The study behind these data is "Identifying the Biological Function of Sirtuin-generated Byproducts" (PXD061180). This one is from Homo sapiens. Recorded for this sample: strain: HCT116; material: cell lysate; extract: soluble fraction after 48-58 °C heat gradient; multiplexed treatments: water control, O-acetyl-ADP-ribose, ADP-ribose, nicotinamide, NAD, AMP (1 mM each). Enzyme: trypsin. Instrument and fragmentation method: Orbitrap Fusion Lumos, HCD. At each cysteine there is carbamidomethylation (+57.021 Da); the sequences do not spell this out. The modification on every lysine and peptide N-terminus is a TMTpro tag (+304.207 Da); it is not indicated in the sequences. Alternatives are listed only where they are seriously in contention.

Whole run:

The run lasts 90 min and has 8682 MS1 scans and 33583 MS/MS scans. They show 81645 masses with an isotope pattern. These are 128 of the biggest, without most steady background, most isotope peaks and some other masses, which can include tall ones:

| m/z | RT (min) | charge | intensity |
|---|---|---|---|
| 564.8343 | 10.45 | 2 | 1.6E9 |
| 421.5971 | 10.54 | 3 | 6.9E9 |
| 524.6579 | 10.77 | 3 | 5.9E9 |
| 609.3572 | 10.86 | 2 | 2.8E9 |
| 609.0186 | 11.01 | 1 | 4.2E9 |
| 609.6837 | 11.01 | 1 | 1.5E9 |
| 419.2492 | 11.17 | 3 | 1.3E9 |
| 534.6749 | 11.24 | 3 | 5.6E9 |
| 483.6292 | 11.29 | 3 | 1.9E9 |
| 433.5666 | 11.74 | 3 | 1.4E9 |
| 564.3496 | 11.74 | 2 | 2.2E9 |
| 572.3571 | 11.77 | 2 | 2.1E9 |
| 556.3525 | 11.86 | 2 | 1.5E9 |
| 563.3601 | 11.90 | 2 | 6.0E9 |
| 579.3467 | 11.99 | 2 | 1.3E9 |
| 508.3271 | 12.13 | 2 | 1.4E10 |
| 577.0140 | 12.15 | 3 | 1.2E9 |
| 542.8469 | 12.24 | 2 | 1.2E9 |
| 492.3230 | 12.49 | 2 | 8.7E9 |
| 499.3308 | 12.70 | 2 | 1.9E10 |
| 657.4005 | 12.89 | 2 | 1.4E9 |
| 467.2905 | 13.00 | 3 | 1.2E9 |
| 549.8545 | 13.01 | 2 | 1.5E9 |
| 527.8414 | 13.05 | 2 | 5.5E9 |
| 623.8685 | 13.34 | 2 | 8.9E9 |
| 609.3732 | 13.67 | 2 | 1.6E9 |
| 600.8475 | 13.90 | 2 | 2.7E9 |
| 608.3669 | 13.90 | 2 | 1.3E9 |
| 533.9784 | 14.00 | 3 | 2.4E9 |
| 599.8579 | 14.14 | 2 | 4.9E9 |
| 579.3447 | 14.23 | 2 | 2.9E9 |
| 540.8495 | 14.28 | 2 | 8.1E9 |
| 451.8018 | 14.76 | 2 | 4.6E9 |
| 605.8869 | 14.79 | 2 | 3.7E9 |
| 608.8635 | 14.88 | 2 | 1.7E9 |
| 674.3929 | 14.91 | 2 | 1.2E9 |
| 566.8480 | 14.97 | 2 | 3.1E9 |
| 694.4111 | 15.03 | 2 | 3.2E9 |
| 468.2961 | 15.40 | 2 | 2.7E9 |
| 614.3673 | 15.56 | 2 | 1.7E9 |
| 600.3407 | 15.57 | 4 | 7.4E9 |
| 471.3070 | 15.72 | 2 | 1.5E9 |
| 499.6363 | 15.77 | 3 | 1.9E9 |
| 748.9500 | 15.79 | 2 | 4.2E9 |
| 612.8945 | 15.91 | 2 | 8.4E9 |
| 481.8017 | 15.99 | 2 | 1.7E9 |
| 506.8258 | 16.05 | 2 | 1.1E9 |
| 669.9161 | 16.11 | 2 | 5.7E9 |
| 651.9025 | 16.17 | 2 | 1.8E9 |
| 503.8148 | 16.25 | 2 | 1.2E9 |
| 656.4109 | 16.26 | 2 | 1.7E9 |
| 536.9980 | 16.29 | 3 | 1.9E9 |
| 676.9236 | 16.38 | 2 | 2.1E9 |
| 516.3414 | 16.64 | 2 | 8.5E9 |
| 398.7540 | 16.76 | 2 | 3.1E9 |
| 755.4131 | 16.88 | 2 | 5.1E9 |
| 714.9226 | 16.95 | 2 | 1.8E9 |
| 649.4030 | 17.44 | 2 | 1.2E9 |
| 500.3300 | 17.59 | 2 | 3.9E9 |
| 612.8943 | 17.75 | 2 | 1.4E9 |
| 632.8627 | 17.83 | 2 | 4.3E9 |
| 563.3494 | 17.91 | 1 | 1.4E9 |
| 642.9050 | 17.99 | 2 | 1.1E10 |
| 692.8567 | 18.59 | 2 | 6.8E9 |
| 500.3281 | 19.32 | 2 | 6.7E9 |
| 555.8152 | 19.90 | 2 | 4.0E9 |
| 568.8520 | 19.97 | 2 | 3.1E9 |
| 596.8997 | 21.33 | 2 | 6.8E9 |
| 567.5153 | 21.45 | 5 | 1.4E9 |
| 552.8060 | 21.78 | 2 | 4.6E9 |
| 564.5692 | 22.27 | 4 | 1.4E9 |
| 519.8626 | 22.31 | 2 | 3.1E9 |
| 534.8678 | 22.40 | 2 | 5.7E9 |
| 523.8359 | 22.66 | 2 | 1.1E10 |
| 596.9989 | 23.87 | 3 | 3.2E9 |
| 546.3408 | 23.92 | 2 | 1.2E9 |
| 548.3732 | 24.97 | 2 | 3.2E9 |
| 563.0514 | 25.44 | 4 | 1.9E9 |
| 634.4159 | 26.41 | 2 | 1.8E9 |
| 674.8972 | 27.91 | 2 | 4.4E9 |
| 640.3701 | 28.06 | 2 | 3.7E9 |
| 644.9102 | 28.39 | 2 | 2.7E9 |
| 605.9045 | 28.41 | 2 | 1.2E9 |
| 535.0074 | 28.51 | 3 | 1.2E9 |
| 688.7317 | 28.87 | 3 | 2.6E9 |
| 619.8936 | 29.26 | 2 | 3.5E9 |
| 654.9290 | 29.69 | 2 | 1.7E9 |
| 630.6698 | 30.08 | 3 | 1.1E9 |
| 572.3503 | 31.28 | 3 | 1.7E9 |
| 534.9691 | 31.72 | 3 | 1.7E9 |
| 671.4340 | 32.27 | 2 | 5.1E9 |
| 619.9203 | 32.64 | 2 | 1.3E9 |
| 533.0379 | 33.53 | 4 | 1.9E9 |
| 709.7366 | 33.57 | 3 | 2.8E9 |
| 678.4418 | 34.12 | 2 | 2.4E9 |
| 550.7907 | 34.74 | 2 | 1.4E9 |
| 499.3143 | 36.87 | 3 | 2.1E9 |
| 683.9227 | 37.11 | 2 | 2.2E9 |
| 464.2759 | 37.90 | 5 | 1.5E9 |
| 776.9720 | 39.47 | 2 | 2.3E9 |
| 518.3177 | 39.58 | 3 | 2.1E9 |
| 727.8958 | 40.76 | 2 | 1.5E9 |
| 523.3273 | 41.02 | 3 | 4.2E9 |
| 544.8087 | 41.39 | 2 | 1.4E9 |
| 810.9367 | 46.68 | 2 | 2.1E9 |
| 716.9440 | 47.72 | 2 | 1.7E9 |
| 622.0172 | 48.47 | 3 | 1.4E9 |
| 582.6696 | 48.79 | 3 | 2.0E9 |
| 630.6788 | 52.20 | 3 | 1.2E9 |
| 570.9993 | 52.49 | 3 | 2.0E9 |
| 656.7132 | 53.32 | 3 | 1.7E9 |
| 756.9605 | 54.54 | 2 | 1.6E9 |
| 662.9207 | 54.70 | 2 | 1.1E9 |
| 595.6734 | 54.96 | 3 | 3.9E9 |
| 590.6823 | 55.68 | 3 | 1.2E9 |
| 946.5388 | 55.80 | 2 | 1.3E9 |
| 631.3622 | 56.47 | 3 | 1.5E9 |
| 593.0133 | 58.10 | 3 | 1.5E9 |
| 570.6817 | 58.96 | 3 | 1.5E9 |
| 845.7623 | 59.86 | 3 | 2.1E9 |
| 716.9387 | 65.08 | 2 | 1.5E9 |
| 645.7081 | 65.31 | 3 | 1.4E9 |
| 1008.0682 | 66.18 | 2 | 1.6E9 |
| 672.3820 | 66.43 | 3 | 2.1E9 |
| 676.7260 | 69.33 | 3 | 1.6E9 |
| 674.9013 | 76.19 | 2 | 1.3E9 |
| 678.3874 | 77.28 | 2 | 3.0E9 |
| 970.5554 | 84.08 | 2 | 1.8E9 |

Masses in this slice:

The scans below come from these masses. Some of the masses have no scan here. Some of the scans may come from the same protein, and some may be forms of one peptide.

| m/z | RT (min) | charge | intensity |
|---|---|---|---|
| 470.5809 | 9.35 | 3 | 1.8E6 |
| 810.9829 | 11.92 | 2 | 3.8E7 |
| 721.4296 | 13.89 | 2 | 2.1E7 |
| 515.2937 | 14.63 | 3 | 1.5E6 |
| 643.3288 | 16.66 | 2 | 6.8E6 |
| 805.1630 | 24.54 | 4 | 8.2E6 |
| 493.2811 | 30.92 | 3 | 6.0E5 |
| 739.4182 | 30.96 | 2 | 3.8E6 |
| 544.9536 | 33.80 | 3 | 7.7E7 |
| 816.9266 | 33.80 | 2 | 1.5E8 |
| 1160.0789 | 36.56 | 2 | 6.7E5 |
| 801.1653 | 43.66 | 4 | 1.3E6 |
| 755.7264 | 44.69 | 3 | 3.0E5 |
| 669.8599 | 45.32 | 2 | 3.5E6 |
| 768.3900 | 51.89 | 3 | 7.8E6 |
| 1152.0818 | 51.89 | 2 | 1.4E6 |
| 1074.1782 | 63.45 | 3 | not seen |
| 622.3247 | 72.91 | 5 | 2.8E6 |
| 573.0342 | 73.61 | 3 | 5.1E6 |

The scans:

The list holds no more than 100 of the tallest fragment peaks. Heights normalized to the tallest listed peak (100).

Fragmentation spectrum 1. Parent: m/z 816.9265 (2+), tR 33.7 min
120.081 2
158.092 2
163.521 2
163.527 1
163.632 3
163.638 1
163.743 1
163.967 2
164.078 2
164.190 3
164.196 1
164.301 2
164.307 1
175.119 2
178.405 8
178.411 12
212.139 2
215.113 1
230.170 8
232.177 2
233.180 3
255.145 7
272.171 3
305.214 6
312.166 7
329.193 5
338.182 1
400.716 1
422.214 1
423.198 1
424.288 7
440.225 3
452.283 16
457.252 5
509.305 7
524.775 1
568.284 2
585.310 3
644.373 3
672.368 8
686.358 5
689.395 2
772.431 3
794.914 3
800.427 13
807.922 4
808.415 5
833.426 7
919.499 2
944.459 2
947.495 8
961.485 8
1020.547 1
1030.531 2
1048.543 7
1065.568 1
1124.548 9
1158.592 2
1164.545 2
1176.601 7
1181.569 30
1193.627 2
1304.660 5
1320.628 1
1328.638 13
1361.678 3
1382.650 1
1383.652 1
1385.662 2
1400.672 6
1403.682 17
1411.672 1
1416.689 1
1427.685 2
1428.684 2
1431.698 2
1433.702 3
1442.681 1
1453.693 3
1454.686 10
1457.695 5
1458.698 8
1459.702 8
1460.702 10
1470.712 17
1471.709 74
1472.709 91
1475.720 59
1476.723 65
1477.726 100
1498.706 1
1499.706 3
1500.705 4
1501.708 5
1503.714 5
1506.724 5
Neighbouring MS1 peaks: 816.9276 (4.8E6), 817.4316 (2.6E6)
Proposed peptides:
1) FGYQFTQQGPR | firm, 99%
Fragment annotation: 175.119 y1+, 272.171 y2+, 329.193 y3+, 457.252 y4+, 585.310 y5+, 686.358 y6+, 833.426 y7+, 961.485 y8+, 1124.548 y9+, 1181.569 y10+, 452.283 b1+, 509.305 b2+, 672.368 b3+, 800.427 b4+, 947.495 b5+, 1048.543 b6+, 1176.601 b7+, 1304.660 b8+, 1361.678 b9+, 158.092 y1-NH3+, 255.145 y2-NH3+, 312.166 y3-NH3+, 440.225 y4-NH3+, 568.284 y5-NH3+, 944.459 y8-NH3+, 1164.545 y10-NH3+, 1030.531 b6-H2O+, 1158.592 b7-H2O+, 424.288 a1+, 644.373 a3+, 772.431 a4+, 919.499 a5+, 1020.547 a6+, 807.922 prec-H2O++, 808.415 prec-NH3++, 120.081 imm F, 305.214 intact tag

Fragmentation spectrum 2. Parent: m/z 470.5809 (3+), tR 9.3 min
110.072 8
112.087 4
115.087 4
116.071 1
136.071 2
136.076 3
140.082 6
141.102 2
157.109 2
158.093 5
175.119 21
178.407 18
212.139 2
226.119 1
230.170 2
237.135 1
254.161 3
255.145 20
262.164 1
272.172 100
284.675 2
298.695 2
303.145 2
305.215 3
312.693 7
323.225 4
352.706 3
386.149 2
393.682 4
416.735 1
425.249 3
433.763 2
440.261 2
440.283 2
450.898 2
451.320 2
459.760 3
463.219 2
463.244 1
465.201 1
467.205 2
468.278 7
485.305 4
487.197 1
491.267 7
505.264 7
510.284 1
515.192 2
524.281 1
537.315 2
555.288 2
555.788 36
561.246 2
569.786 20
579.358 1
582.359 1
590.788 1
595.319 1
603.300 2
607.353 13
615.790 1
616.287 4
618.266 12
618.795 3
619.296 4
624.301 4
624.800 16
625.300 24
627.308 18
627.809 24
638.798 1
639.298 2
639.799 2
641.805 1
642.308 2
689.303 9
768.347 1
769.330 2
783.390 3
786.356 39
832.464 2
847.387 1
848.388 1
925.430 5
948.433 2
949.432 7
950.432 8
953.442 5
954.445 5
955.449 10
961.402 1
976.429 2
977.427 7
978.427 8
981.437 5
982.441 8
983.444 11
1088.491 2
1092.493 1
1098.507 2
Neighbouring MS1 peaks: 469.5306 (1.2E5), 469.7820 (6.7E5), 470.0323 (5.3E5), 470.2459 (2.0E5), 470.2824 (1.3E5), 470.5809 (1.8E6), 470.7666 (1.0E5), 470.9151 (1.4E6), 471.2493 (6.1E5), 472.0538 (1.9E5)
Proposed peptides:
1) YRPAGCEPR | firm, 99%
Fragment annotation: 175.119 y1+, 272.172 y2+, 561.246 y4+, 618.266 y5+, 689.303 y6+, 786.356 y7+, 393.682 y7++, 468.278 b1+, 312.693 b2++, 425.249 b5++, 505.264 b6++, 569.786 b7++, 157.109 y1-H2O+, 158.093 y1-NH3+, 254.161 y2-H2O+, 255.145 y2-NH3+, 768.347 y7-H2O+, 769.330 y7-NH3+, 925.430 y8-NH3+, 463.219 y8-NH3++, 607.353 b2-NH3+, 352.706 b3-NH3++, 832.464 b5-NH3+, 416.735 b5-NH3++, 440.283 a1+, 226.119 internal PAG, 386.149 internal PAGC, 515.192 internal PAGCE, 112.087 imm R-NH3, 136.076 imm Y, 305.215 intact tag

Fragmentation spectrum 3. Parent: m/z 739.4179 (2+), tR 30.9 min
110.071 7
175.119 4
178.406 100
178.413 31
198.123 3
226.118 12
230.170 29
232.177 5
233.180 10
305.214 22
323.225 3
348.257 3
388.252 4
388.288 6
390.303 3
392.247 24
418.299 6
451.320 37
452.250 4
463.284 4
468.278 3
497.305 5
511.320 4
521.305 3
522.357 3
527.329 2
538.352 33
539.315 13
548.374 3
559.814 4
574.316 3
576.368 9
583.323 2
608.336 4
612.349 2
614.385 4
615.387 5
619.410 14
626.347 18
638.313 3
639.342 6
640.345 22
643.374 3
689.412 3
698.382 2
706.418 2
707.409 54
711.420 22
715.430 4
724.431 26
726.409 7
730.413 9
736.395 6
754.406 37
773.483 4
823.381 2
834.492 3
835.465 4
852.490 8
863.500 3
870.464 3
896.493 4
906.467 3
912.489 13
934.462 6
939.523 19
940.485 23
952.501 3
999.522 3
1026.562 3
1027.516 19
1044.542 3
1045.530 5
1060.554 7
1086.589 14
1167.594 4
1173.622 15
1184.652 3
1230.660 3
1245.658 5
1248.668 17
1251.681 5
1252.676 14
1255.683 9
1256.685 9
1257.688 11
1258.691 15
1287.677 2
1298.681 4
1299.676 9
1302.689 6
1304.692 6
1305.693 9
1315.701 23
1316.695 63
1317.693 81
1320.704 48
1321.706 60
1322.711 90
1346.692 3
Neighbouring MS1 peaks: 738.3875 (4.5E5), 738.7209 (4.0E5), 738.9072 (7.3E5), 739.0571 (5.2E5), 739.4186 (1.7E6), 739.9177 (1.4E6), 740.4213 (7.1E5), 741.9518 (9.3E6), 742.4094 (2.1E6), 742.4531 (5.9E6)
Proposed peptides:
1) SFSQWSK | firm, 99%
Fragment annotation: 451.320 y1+, 538.352 y2+, 724.431 y3+, 852.490 y4+, 939.523 y5+, 1086.589 y6+, 392.247 b1+, 539.315 b2+, 626.347 b3+, 754.406 b4+, 940.485 b5+, 1027.516 b6+, 706.418 y3-H2O+, 707.409 y3-NH3+, 835.465 y4-NH3+, 521.305 b2-H2O+, 608.336 b3-H2O+, 736.395 b4-H2O+, 511.320 a2+, 726.409 a4+, 912.489 a5+, 999.522 a6+, 730.413 prec-H2O++, 305.214 intact tag

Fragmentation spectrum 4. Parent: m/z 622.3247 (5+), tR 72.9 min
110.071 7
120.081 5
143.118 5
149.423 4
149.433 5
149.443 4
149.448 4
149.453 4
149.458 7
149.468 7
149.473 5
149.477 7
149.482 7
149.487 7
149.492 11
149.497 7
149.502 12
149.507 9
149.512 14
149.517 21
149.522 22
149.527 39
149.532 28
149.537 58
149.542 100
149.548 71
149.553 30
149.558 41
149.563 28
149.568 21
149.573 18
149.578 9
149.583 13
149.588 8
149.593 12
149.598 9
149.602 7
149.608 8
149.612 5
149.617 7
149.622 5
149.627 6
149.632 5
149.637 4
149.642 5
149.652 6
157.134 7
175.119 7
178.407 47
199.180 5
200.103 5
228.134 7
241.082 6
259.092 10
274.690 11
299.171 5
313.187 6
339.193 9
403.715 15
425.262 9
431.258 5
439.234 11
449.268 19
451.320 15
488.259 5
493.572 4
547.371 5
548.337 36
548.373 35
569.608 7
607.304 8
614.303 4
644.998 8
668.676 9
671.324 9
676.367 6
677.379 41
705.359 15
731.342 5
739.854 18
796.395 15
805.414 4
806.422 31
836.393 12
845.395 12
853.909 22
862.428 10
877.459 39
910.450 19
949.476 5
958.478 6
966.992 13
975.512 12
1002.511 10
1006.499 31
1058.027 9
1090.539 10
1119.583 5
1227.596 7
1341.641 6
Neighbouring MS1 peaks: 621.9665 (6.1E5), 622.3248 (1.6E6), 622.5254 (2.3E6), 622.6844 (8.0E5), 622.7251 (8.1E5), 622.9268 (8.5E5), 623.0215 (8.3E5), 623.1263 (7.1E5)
Proposed peptides:
1) GSVEEAVQALIDLHNHDLGENHHLR | firm, 99%
Fragment annotation: 175.119 y1+, 425.262 y3+, 676.367 y5+, 805.414 y6+, 862.428 y7+, 975.512 y8+, 488.259 y8++, 1090.539 y9+, 1227.596 y10+, 614.303 y10++, 1341.641 y11+, 671.324 y11++, 739.854 y12++, 493.572 y12+++, 796.395 y13++, 853.909 y14++, 569.608 y14+++, 910.450 y15++, 607.304 y15+++, 966.992 y16++, 644.998 y16+++, 1002.511 y17++, 668.676 y17+++, 449.268 b2+, 548.337 b3+, 677.379 b4+, 806.422 b5+, 877.459 b6+, 845.395 y7-NH3+, 958.478 y8-NH3+, 731.342 y12-NH3++, 431.258 b2-H2O+, 299.171 internal AVQ, 313.187 internal QAL, 110.071 imm H

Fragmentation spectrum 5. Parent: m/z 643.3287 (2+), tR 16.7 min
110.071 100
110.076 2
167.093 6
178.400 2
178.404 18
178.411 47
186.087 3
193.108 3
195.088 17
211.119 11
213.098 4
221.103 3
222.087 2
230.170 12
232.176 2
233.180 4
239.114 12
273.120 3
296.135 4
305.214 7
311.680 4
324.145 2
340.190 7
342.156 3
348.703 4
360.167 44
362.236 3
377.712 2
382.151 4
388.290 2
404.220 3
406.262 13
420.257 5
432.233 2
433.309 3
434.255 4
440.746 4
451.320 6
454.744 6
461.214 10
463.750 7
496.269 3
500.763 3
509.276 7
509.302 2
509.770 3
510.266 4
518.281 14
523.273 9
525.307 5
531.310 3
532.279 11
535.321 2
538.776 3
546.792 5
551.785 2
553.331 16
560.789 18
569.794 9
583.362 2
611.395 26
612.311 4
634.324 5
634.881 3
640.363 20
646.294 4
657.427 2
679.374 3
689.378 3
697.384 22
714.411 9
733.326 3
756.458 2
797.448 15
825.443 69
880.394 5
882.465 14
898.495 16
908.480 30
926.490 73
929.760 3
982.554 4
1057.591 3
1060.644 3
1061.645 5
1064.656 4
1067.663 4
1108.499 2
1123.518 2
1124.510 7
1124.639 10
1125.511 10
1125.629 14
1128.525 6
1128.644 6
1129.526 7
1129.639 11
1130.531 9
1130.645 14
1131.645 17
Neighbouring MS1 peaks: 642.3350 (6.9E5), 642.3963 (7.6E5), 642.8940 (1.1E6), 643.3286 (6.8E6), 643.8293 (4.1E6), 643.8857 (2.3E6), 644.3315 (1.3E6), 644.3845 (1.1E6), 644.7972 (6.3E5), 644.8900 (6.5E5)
Proposed peptides:
1) TFSGQTHGF | firm, 99%
Fragment annotation: 360.167 y3+, 461.214 y4+, 646.294 y6+, 733.326 y7+, 880.394 y8+, 406.262 b1+, 553.331 b2+, 640.363 b3+, 697.384 b4+, 825.443 b5+, 926.490 b6+, 532.279 b7++, 560.789 b8++, 342.156 y3-H2O+, 535.321 b2-H2O+, 679.374 b4-H2O+, 908.480 b6-H2O+, 523.273 b7-H2O++, 551.785 b8-H2O++, 797.448 a5+, 898.495 a6+, 634.324 prec-H2O++, 167.093 internal HG-CO, 186.087 internal GQ, 195.088 internal HG, 211.119 internal TH-CO, 221.103 internal TH-H2O, 239.114 internal TH, 273.120 internal SGQ, 296.135 internal THG, 110.071 imm H, 305.214 intact tag

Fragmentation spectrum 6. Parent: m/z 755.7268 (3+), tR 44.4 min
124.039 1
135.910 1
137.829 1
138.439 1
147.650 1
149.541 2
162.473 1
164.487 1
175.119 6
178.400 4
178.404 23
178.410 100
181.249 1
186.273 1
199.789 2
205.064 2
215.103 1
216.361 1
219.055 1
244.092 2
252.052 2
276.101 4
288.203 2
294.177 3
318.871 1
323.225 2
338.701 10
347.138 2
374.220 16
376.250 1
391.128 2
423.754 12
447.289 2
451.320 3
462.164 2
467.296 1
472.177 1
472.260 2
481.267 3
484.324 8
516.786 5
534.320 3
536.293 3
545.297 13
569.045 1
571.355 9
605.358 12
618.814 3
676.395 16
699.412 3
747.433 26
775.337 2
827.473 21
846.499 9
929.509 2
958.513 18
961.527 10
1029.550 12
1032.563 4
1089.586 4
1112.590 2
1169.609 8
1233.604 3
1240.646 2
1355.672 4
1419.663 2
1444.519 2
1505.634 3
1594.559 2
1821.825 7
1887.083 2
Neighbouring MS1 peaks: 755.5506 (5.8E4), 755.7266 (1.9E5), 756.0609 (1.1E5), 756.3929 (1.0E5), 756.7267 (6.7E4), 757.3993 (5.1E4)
Proposed peptides:
1) AASAAAVDAGM[+15.9949]AMAGQSPVLR | firm, 99%
Fragment annotation: 175.119 y1+, 288.203 y2+, 484.324 y4+, 571.355 y5+, 699.412 y6+, 827.473 y8+, 958.513 y9+, 1029.550 y10+, 1233.604 y12+, 1419.663 y14+, 376.250 b1+, 447.289 b2+, 534.320 b3+, 605.358 b4+, 676.395 b5+, 747.433 b6+, 846.499 b7+, 961.527 b8+, 1032.563 b9+, 1089.586 b10+, 467.296 y4-NH3+, 1112.590 y11-CH4SO+, 1169.609 y12-CH4SO+, 1240.646 y13-CH4SO+, 1355.672 y14-CH4SO+, 244.092 internal DAG, 276.101 internal AGM[+15.9949], 347.138 internal AGM[+15.9949]A, 391.128 internal DAGM[+15.9949]

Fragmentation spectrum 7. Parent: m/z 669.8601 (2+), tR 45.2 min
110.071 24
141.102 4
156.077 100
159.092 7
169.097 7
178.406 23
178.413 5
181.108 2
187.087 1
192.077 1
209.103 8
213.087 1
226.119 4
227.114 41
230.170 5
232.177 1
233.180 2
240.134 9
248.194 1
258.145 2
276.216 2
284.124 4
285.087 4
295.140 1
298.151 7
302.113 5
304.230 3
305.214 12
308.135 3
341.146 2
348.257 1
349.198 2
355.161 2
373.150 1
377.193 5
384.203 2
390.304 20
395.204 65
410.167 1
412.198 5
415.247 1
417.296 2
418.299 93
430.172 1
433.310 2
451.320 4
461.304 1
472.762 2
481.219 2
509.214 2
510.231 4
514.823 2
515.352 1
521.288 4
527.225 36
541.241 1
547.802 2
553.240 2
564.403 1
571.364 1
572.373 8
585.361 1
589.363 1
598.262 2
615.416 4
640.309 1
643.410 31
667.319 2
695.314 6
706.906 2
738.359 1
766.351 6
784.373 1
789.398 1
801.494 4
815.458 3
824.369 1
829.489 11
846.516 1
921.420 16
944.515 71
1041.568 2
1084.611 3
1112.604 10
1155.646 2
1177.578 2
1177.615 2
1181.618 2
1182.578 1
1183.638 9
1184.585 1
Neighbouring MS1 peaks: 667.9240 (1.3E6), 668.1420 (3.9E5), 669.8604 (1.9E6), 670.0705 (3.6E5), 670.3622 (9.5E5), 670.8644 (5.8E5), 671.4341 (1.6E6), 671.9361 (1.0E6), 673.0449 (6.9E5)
Proposed peptides:
1) LPGAWDPAAH | firm, 99%
Fragment annotation: 156.077 y1+, 227.114 y2+, 298.151 y3+, 395.204 y4+, 510.231 y5+, 824.369 y8+, 921.420 y9+, 418.299 b1+, 515.352 b2+, 572.373 b3+, 643.410 b4+, 829.489 b5+, 944.515 b6+, 1041.568 b7+, 1112.604 b8+, 1183.638 b9+, 209.103 y2-H2O+, 377.193 y4-H2O+, 390.304 a1+, 615.416 a4+, 801.494 a5+, 1084.611 a8+, 1155.646 a9+, 141.102 internal PA-CO, 169.097 internal PA, 213.087 internal DP, 226.119 internal PGA, 240.134 internal PAA, 284.124 internal DPA, 302.113 internal WD, 355.161 internal DPAA, 373.150 internal AWD, 412.198 internal PGAW, 430.172 internal GAWD, 527.225 internal PGAWD, 110.071 imm H, 159.092 imm W, 305.214 intact tag

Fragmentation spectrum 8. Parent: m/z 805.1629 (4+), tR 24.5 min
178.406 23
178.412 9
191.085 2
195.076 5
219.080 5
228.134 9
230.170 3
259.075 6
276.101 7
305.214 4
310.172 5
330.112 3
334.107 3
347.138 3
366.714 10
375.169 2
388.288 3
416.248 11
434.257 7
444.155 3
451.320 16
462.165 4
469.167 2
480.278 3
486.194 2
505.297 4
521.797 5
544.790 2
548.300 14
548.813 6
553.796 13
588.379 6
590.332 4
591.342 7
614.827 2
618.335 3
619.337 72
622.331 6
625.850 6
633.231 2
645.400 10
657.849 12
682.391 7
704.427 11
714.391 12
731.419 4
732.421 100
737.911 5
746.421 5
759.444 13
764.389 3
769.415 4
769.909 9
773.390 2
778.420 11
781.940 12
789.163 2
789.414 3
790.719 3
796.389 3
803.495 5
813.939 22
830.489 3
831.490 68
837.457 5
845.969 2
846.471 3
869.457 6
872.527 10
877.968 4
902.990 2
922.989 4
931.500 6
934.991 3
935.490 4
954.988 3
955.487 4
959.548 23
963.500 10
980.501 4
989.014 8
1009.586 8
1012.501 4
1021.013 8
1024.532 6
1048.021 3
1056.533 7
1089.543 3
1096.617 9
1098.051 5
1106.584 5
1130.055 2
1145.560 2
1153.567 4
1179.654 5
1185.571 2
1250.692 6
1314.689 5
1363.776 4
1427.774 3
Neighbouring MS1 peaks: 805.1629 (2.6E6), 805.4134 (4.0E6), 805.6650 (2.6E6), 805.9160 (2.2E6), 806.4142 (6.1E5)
Proposed peptides:
1) ENALVQM[+15.9949]ADGNQAQLAM[+15.9949]SHLNGHK | firm, 99%
Fragment annotation: 451.320 y1+, 588.379 y2+, 645.400 y3+, 759.444 y4+, 872.527 y5+, 1009.586 y6+, 505.297 y6++, 1096.617 y7+, 548.813 y7++, 622.331 y8++, 1314.689 y9+, 657.849 y9++, 1427.774 y10+, 714.391 y10++, 778.420 y11++, 813.939 y12++, 877.968 y13++, 934.991 y14++, 963.500 y15++, 1021.013 y16++, 1056.533 y17++, 1130.055 y18++, 796.389 y19+++, 434.257 b1+, 548.300 b2+, 619.337 b3+, 732.421 b4+, 831.490 b5+, 959.548 b6+, 1106.584 b7+, 1179.654 y8-CH4SO+, 590.332 y8-CH4SO++, 1250.692 y9-CH4SO+, 625.850 y9-CH4SO++, 1363.776 y10-CH4SO+, 682.391 y10-CH4SO++, 746.421 y11-CH4SO++, 769.415 y11-H2O++, 769.909 y11-NH3++, 781.940 y12-CH4SO++, 845.969 y13-CH4SO++, 869.457 y13-NH3++, 902.990 y14-CH4SO++, 931.500 y15-CH4SO++, 954.988 y15-NH3++, 989.014 y16-CH4SO++, 1012.501 y16-NH3++, 1024.532 y17-CH4SO++, 1048.021 y17-NH3++, 1098.051 y18-CH4SO++, 1185.571 y19-NH3++, 591.342 a3+, 704.427 a4+, 803.495 a5+, 789.163 prec-CH4SO++++, 191.085 internal M[+15.9949]A-CO, 219.080 internal M[+15.9949]A, 228.134 internal VQ, 276.101 internal QM[+15.9949], 334.107 internal M[+15.9949]AD, 347.138 internal QM[+15.9949]A, 375.169 internal VQM[+15.9949], 462.165 internal QM[+15.9949]AD, 305.214 intact tag, 789.414 prec-CH4SO++++ isotope, 846.471 y13-CH4SO++ isotope, 935.490 y14++ isotope, 955.487 y15-NH3++ isotope

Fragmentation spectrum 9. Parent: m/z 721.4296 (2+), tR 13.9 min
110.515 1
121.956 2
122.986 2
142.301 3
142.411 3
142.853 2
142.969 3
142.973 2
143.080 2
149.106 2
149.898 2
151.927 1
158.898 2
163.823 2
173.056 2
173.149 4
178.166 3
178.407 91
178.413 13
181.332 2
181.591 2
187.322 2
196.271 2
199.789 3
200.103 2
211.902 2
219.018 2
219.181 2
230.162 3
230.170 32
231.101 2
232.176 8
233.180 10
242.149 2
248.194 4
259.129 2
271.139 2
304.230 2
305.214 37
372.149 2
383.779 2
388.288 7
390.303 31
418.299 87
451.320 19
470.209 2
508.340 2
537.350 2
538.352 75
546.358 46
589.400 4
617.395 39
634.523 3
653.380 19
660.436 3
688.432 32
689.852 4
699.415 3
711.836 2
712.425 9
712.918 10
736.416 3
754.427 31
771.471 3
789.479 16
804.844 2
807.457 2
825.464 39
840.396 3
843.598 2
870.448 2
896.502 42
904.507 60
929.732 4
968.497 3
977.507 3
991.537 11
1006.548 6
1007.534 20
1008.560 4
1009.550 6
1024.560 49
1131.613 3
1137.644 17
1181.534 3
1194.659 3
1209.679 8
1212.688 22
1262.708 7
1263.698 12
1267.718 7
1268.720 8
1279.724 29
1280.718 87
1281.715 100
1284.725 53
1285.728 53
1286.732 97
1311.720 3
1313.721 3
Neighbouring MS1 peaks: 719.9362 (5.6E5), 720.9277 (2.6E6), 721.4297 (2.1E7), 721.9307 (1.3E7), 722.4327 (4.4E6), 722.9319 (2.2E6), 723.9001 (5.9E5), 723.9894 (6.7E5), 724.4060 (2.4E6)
Proposed peptides:
1) IQAATDSK | firm, 99%
Fragment annotation: 451.320 y1+, 538.352 y2+, 653.380 y3+, 754.427 y4+, 825.464 y5+, 896.502 y6+, 1024.560 y7+, 418.299 b1+, 546.358 b2+, 617.395 b3+, 688.432 b4+, 789.479 b5+, 904.507 b6+, 991.537 b7+, 736.416 y4-H2O+, 807.457 y5-H2O+, 1006.548 y7-H2O+, 1007.534 y7-NH3+, 771.471 b5-H2O+, 390.303 a1+, 589.400 a3+, 660.436 a4+, 712.425 prec-H2O++, 712.918 prec-NH3++, 143.080 internal AA, 200.103 internal QA, 271.139 internal QAA, 305.214 intact tag

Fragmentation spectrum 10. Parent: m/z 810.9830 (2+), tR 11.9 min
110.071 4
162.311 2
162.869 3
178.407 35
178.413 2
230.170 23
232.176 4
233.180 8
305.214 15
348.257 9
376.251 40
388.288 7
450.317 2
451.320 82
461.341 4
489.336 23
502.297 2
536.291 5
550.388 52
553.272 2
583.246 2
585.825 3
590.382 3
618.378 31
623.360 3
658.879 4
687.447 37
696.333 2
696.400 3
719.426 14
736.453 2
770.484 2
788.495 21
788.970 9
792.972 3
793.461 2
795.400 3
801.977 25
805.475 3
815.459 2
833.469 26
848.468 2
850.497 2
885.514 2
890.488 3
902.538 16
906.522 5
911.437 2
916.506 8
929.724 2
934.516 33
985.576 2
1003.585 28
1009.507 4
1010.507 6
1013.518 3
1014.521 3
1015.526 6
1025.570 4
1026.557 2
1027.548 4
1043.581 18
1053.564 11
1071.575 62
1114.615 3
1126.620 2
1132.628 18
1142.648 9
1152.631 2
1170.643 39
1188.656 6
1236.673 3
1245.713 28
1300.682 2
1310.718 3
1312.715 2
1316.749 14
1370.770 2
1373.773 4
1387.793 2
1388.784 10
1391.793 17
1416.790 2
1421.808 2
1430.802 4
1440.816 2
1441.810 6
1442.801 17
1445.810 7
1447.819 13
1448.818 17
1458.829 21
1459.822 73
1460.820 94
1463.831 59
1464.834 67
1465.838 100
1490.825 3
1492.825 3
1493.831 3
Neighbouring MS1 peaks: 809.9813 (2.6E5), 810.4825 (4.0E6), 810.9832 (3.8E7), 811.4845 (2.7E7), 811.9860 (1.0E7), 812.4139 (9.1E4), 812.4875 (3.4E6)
Proposed peptides:
1) ALETNTHVK | firm, 99%
Fragment annotation: 451.320 y1+, 550.388 y2+, 687.447 y3+, 788.495 y4+, 902.538 y5+, 1003.585 y6+, 502.297 y6++, 1132.628 y7+, 1245.713 y8+, 623.360 y8++, 376.251 b1+, 489.336 b2+, 618.378 b3+, 719.426 b4+, 833.469 b5+, 934.516 b6+, 1071.575 b7+, 536.291 b7++, 1170.643 b8+, 585.825 b8++, 770.484 y4-H2O+, 885.514 y5-NH3+, 985.576 y6-H2O+, 1114.615 y7-H2O+, 815.459 b5-H2O+, 916.506 b6-H2O+, 1053.564 b7-H2O+, 1152.631 b8-H2O+, 348.257 a1+, 461.341 a2+, 590.382 a3+, 805.475 a5+, 906.522 a6+, 1043.581 a7+, 1142.648 a8+, 801.977 prec-H2O++, 110.071 imm H, 305.214 intact tag

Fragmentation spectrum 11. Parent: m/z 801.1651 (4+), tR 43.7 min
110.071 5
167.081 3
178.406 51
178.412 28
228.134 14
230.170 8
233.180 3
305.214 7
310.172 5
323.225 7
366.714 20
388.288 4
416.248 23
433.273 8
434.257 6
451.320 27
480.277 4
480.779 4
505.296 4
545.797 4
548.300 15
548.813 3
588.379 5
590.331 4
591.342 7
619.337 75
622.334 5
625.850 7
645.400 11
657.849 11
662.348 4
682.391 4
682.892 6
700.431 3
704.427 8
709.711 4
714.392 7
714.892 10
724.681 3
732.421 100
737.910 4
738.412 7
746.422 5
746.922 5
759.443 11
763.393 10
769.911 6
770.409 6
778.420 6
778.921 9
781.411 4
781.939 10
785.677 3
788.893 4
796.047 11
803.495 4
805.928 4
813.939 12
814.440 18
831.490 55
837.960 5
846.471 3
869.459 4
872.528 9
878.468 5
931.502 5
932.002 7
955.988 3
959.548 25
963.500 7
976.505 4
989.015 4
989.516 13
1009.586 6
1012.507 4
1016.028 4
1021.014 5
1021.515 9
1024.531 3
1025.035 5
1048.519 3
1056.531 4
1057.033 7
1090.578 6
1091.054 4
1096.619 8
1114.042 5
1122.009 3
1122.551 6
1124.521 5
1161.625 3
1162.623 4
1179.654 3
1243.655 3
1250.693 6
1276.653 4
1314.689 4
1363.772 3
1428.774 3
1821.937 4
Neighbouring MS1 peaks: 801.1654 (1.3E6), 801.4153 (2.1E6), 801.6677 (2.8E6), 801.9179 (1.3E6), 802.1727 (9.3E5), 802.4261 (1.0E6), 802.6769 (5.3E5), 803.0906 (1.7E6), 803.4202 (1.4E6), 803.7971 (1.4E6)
Compared with scan 8, this peptide measures about 15.99 Da lighter. The peaks in common include that scan's y9+, y9++, y10++, y11++, y12++, y15++, y16++ and y17++.
Proposed peptides:
1) ENALVQMADGNQAQLAM[+15.9949]SHLNGHK | firm, 99%
Fragment annotation: 451.320 y1+, 588.379 y2+, 645.400 y3+, 759.443 y4+, 872.528 y5+, 1009.586 y6+, 505.296 y6++, 1096.619 y7+, 548.813 y7++, 1243.655 y8+, 622.334 y8++, 1314.689 y9+, 657.849 y9++, 714.392 y10++, 778.420 y11++, 813.939 y12++, 963.500 y15++, 1021.014 y16++, 1056.531 y17++, 434.257 b1+, 548.300 b2+, 619.337 b3+, 732.421 b4+, 831.490 b5+, 959.548 b6+, 1161.625 b8+, 1276.653 b9+, 1179.654 y8-CH4SO+, 590.331 y8-CH4SO++, 1250.693 y9-CH4SO+, 625.850 y9-CH4SO++, 1363.772 y10-CH4SO+, 682.391 y10-CH4SO++, 746.422 y11-CH4SO++, 769.911 y11-NH3++, 781.939 y12-CH4SO++, 869.459 y13-NH3++, 931.502 y15-CH4SO++, 989.015 y16-CH4SO++, 1012.507 y16-NH3++, 1024.531 y17-CH4SO++, 591.342 a3+, 704.427 a4+, 803.495 a5+, 228.134 internal VQ, 110.071 imm H, 305.214 intact tag, 682.892 y10-CH4SO++ isotope, 714.892 y10++ isotope, 746.922 y11-CH4SO++ isotope, 770.409 y11-NH3++ isotope, 778.921 y11++ isotope, 814.440 y12++ isotope, 932.002 y15-CH4SO++ isotope, 1021.515 y16++ isotope, 1025.035 y17-CH4SO++ isotope, 1057.033 y17++ isotope, 1162.623 b8+ isotope

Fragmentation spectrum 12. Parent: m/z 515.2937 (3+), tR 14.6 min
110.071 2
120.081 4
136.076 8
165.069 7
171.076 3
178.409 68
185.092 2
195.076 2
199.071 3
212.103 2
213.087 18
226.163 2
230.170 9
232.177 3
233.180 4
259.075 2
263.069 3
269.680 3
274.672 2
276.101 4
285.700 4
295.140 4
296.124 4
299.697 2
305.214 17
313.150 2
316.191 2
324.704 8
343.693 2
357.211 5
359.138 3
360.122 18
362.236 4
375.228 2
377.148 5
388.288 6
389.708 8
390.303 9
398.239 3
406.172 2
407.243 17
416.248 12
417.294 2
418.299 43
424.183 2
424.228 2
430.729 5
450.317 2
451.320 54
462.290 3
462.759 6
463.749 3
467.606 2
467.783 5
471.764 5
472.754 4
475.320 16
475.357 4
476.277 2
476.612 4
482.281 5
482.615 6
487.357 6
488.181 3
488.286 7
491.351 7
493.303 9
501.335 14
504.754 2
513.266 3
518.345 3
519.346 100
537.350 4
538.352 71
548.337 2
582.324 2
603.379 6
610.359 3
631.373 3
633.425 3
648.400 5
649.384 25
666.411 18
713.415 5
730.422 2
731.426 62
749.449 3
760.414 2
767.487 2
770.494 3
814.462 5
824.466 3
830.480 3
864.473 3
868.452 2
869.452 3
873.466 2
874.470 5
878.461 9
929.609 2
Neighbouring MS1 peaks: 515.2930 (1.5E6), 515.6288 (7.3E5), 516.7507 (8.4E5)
Proposed peptides:
1) LTPDM[+15.9949]QSK | firm, 98%
Fragment annotation: 451.320 y1+, 226.163 y1++, 538.352 y2+, 269.680 y2++, 666.411 y3+, 513.266 y6++, 418.299 b1+, 519.346 b2+, 731.426 b4+, 878.461 b5+, 648.400 y3-H2O+, 649.384 y3-NH3+, 324.704 y3-H2O++, 749.449 y4-CH4SO+, 864.473 y5-CH4SO+, 504.754 y6-NH3++, 501.335 b2-H2O+, 713.415 b4-H2O+, 814.462 b5-CH4SO+, 390.303 a1+, 491.351 a2+, 185.092 internal PD-CO, 213.087 internal PD, 263.069 internal DM[+15.9949], 276.101 internal M[+15.9949]Q, 360.122 internal PDM[+15.9949], 488.181 internal PDM[+15.9949]Q, 305.214 intact tag

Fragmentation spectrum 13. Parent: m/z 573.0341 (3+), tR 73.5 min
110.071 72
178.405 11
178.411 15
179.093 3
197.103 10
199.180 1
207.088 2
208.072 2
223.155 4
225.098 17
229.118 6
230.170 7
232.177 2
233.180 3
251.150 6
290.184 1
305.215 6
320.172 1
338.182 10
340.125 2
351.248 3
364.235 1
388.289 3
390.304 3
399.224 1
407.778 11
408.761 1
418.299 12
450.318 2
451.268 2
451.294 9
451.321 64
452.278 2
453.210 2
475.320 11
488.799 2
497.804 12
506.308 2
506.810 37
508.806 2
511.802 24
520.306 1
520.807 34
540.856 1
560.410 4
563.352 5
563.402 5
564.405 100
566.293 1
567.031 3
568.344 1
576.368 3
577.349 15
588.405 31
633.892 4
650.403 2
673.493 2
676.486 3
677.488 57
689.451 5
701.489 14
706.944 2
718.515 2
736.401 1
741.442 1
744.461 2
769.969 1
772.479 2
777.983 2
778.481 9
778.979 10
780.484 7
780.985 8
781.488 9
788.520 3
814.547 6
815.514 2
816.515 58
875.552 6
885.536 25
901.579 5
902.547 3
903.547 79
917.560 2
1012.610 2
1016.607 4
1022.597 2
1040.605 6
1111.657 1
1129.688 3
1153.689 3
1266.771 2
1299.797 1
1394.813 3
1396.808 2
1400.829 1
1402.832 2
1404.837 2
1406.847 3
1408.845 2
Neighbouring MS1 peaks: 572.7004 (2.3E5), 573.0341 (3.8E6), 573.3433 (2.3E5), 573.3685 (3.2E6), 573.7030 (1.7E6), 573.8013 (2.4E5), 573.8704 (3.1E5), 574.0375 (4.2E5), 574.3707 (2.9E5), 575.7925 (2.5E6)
Proposed peptides:
1) LGLLDSHLIK | firm, 99%
Fragment annotation: 451.321 y1+, 564.405 y2+, 677.488 y3+, 814.547 y4+, 407.778 y4++, 901.579 y5+, 451.294 y5++, 1016.607 y6+, 508.806 y6++, 1129.688 y7+, 1299.797 y9+, 650.403 y9++, 418.299 b1+, 475.320 b2+, 588.405 b3+, 701.489 b4+, 816.515 b5+, 903.547 b6+, 1040.605 b7+, 520.807 b7++, 1153.689 b8+, 577.349 b8++, 1266.771 b9+, 633.892 b9++, 885.536 b6-H2O+, 1022.597 b7-H2O+, 511.802 b7-H2O++, 568.344 b8-H2O++, 390.304 a1+, 560.410 a3+, 673.493 a4+, 788.520 a5+, 875.552 a6+, 1012.610 a7+, 567.031 prec-H2O+++, 197.103 internal SH-CO, 207.088 internal SH-H2O, 223.155 internal HL-CO, 225.098 internal SH, 229.118 internal LD, 251.150 internal HL, 320.172 internal SHL-H2O, 338.182 internal SHL, 340.125 internal DSH, 364.235 internal HLI, 399.224 internal GLLD, 451.268 internal SHLI, 453.210 internal LDSH, 110.071 imm H, 305.215 intact tag

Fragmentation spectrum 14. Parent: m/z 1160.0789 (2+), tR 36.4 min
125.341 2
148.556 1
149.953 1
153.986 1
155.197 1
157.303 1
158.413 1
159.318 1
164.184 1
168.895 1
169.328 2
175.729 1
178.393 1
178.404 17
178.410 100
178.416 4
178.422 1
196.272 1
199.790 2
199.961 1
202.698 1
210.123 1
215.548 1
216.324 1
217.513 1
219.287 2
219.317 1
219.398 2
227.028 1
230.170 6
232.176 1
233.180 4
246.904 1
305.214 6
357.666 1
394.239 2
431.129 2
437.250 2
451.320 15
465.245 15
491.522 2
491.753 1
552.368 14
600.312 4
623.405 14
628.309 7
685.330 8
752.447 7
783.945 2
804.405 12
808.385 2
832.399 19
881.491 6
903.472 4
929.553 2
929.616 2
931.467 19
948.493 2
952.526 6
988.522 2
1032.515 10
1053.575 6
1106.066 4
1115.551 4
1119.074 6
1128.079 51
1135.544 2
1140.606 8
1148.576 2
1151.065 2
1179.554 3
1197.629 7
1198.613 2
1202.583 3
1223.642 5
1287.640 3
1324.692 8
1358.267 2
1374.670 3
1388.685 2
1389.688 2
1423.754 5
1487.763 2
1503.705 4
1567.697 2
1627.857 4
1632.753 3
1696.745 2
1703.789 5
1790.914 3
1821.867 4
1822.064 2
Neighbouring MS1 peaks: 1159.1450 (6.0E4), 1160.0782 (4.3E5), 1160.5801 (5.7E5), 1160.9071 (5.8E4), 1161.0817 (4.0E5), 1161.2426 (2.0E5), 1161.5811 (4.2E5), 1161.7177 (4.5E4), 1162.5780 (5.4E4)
Proposed peptides:
1) CYGFVTM[+15.9949]STAEEATK | firm, 99%
Fragment annotation: 451.320 y1+, 552.368 y2+, 623.405 y3+, 752.447 y4+, 881.491 y5+, 952.526 y6+, 1053.575 y7+, 1140.606 y8+, 1287.640 y9+, 1388.685 y10+, 1487.763 y11+, 465.245 b1+, 628.309 b2+, 685.330 b3+, 832.399 b4+, 931.467 b5+, 1032.515 b6+, 1179.554 b7+, 1567.697 b11+, 1696.745 b12+, 1223.642 y9-CH4SO+, 1324.692 y10-CH4SO+, 1423.754 y11-CH4SO+, 1627.857 y13-CH4SO+, 1790.914 y14-CH4SO+, 1115.551 b7-CH4SO+, 1202.583 b8-CH4SO+, 1374.670 b10-CH4SO+, 1503.705 b11-CH4SO+, 1632.753 b12-CH4SO+, 1703.789 b13-CH4SO+, 437.250 a1+, 600.312 a2+, 804.405 a4+, 903.472 a5+, 1128.079 prec-CH4SO++, 1151.065 prec-H2O++, 305.214 intact tag, 1389.688 y10+ isotope

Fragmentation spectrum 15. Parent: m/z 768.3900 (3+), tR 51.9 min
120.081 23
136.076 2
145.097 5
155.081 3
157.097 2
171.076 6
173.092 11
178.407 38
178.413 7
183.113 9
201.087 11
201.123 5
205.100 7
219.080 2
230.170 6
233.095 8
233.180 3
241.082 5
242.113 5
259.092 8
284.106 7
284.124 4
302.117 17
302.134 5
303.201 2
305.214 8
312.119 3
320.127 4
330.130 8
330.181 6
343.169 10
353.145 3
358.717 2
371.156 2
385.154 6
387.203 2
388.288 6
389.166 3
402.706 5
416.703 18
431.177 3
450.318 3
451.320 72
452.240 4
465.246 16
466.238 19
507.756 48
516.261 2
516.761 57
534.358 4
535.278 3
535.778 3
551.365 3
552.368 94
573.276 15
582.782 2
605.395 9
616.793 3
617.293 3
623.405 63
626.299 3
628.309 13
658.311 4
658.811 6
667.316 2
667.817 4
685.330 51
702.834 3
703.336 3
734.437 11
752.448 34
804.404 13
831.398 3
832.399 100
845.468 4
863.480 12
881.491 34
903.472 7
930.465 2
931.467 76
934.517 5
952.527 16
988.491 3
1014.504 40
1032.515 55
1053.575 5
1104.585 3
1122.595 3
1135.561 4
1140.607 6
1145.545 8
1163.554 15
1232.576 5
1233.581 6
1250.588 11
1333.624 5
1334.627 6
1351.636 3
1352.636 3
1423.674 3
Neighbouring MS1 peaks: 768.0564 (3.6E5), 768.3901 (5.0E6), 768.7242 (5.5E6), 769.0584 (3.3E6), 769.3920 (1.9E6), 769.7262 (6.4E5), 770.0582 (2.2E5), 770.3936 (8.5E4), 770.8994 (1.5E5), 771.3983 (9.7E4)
Against scan 14, the neutral mass is about 16.00 Da lighter. Recurring here: that scan's y1+, y2+, y3+, y4+, y5+, y6+, y7+ and y8+. Shifted by that mass: scan 14's b7+ to 1163.554.
Proposed peptides:
1) CYGFVTMSTAEEATK | firm, 99%
Fragment annotation: 451.320 y1+, 552.368 y2+, 623.405 y3+, 752.448 y4+, 881.491 y5+, 952.527 y6+, 1053.575 y7+, 1140.607 y8+, 465.246 b1+, 628.309 b2+, 685.330 b3+, 832.399 b4+, 931.467 b5+, 1032.515 b6+, 1163.554 b7+, 1250.588 b8+, 1351.636 b9+, 534.358 y2-H2O+, 605.395 y3-H2O+, 303.201 y3-H2O++, 734.437 y4-H2O+, 863.480 y5-H2O+, 934.517 y6-H2O+, 1122.595 y8-H2O+, 667.316 b3-H2O+, 1014.504 b6-H2O+, 1145.545 b7-H2O+, 1232.576 b8-H2O+, 1333.624 b9-H2O+, 804.404 a4+, 903.472 a5+, 1135.561 a7+, 145.097 internal TA-CO, 155.081 internal TA-H2O, 173.092 internal TA, 183.113 internal VT-H2O, 201.087 internal AE, 201.123 internal VT, 205.100 internal TM-CO, 219.080 internal MS, 233.095 internal TM, 241.082 internal EE-H2O, 259.092 internal EE, 284.124 internal TAE-H2O, 302.117 internal TMS-H2O, 302.134 internal TAE, 312.119 internal AEE-H2O, 320.127 internal TMS, 330.130 internal AEE, 389.166 internal STAE, 431.177 internal TAEE, 120.081 imm F, 136.076 imm Y, 305.214 intact tag, 1233.581 b8-H2O+ isotope, 1334.627 b9-H2O+ isotope, 1352.636 b9+ isotope

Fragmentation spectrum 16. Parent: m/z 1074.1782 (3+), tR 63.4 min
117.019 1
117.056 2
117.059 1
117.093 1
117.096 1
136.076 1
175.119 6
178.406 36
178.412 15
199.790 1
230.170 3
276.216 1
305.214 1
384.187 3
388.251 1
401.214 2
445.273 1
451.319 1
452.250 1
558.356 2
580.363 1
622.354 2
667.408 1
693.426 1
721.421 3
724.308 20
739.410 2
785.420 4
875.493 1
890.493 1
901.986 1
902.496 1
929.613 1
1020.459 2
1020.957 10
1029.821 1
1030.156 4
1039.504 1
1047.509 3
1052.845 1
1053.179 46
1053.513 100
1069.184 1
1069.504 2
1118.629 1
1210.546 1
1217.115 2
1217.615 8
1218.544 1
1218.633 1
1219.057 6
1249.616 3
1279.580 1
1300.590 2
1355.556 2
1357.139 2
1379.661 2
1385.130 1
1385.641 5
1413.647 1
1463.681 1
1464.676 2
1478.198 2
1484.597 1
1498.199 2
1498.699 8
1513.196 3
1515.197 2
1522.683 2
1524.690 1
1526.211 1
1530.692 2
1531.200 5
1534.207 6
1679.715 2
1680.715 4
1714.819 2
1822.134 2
Proposed peptides:
1) M[+15.9949]GLYPGLEGFRPVEQCNLDYCPER | good, 90%
Fragment annotation: 175.119 y1+, 401.214 y3+, 724.308 y5+, 1679.715 y13+, 1020.459 y16++, 1385.130 y23++, 452.250 b1+, 622.354 b3+, 785.420 b4+, 384.187 y3-NH3+, 445.273 b2-CH4SO+, 558.356 b3-CH4SO+, 721.421 b4-CH4SO+, 875.493 b6-CH4SO+, 1515.197 b23-NH3++, 1052.845 prec-CH4SO+++, 136.076 imm Y, 305.214 intact tag, 1680.715 y13+ isotope

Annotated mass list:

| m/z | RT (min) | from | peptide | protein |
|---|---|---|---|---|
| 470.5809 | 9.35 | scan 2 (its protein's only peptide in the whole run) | YRPAGCEPR | B4GALT3 (rests on one peptide) |
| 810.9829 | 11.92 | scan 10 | ALETNTHVK | TMOD3 (or a close relative) |
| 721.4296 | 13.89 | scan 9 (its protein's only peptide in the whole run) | IQAATDSK | CEMIP2 (rests on one peptide) |
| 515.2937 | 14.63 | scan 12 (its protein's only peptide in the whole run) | LTPDM[+15.9949]QSK | LMAN2L (rests on one peptide) |
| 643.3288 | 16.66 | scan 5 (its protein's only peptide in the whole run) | TFSGQTHGF | CMBL (rests on one peptide) |
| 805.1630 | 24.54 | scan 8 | ENALVQM[+15.9949]ADGNQAQLAM[+15.9949]SHLNGHK | PTBP1 |
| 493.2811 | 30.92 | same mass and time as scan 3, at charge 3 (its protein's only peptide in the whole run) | SFSQWSK | ZNF629 (rests on one peptide) |
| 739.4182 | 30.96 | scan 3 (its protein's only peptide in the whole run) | SFSQWSK | ZNF629 (rests on one peptide) |
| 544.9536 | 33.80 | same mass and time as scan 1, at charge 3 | FGYQFTQQGPR | TMOD3 |
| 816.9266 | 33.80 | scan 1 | FGYQFTQQGPR | TMOD3 |
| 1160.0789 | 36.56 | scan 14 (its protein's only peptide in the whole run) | CYGFVTM[+15.9949]STAEEATK | SAFB (rests on one peptide) |
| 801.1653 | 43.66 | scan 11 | ENALVQMADGNQAQLAM[+15.9949]SHLNGHK | PTBP1 |
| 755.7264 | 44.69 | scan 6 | AASAAAVDAGM[+15.9949]AMAGQSPVLR | PTBP1 |
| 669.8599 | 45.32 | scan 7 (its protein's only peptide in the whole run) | LPGAWDPAAH | ARPIN (rests on one peptide) |
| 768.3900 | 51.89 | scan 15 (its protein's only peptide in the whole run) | CYGFVTMSTAEEATK | SAFB (rests on one peptide) |
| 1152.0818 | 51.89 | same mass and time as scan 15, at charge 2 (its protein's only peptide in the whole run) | CYGFVTMSTAEEATK | SAFB (rests on one peptide) |
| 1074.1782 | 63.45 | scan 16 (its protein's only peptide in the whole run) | M[+15.9949]GLYPGLEGFRPVEQCNLDYCPER | ALKBH4 (rests on one peptide) |
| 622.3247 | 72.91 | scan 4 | GSVEEAVQALIDLHNHDLGENHHLR | PTBP1 |
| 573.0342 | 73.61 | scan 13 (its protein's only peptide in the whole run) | LGLLDSHLIK | SFN (rests on one peptide) |

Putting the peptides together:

- Scans 1 and 10: 2 peptides of Tropomodulin-3 (TMOD3, Q9NYL9). These scans cover residues 222-230 and 318-328 of its 352 residues. 1 of the peptides could also come from a close relative.
- Scans 4, 6, 8 and 11: 3 peptides of Polypyrimidine tract-binding protein 1 (PTBP1, P26599). These scans cover residues 165-185, 401-424 and 525-549 of its 557 residues.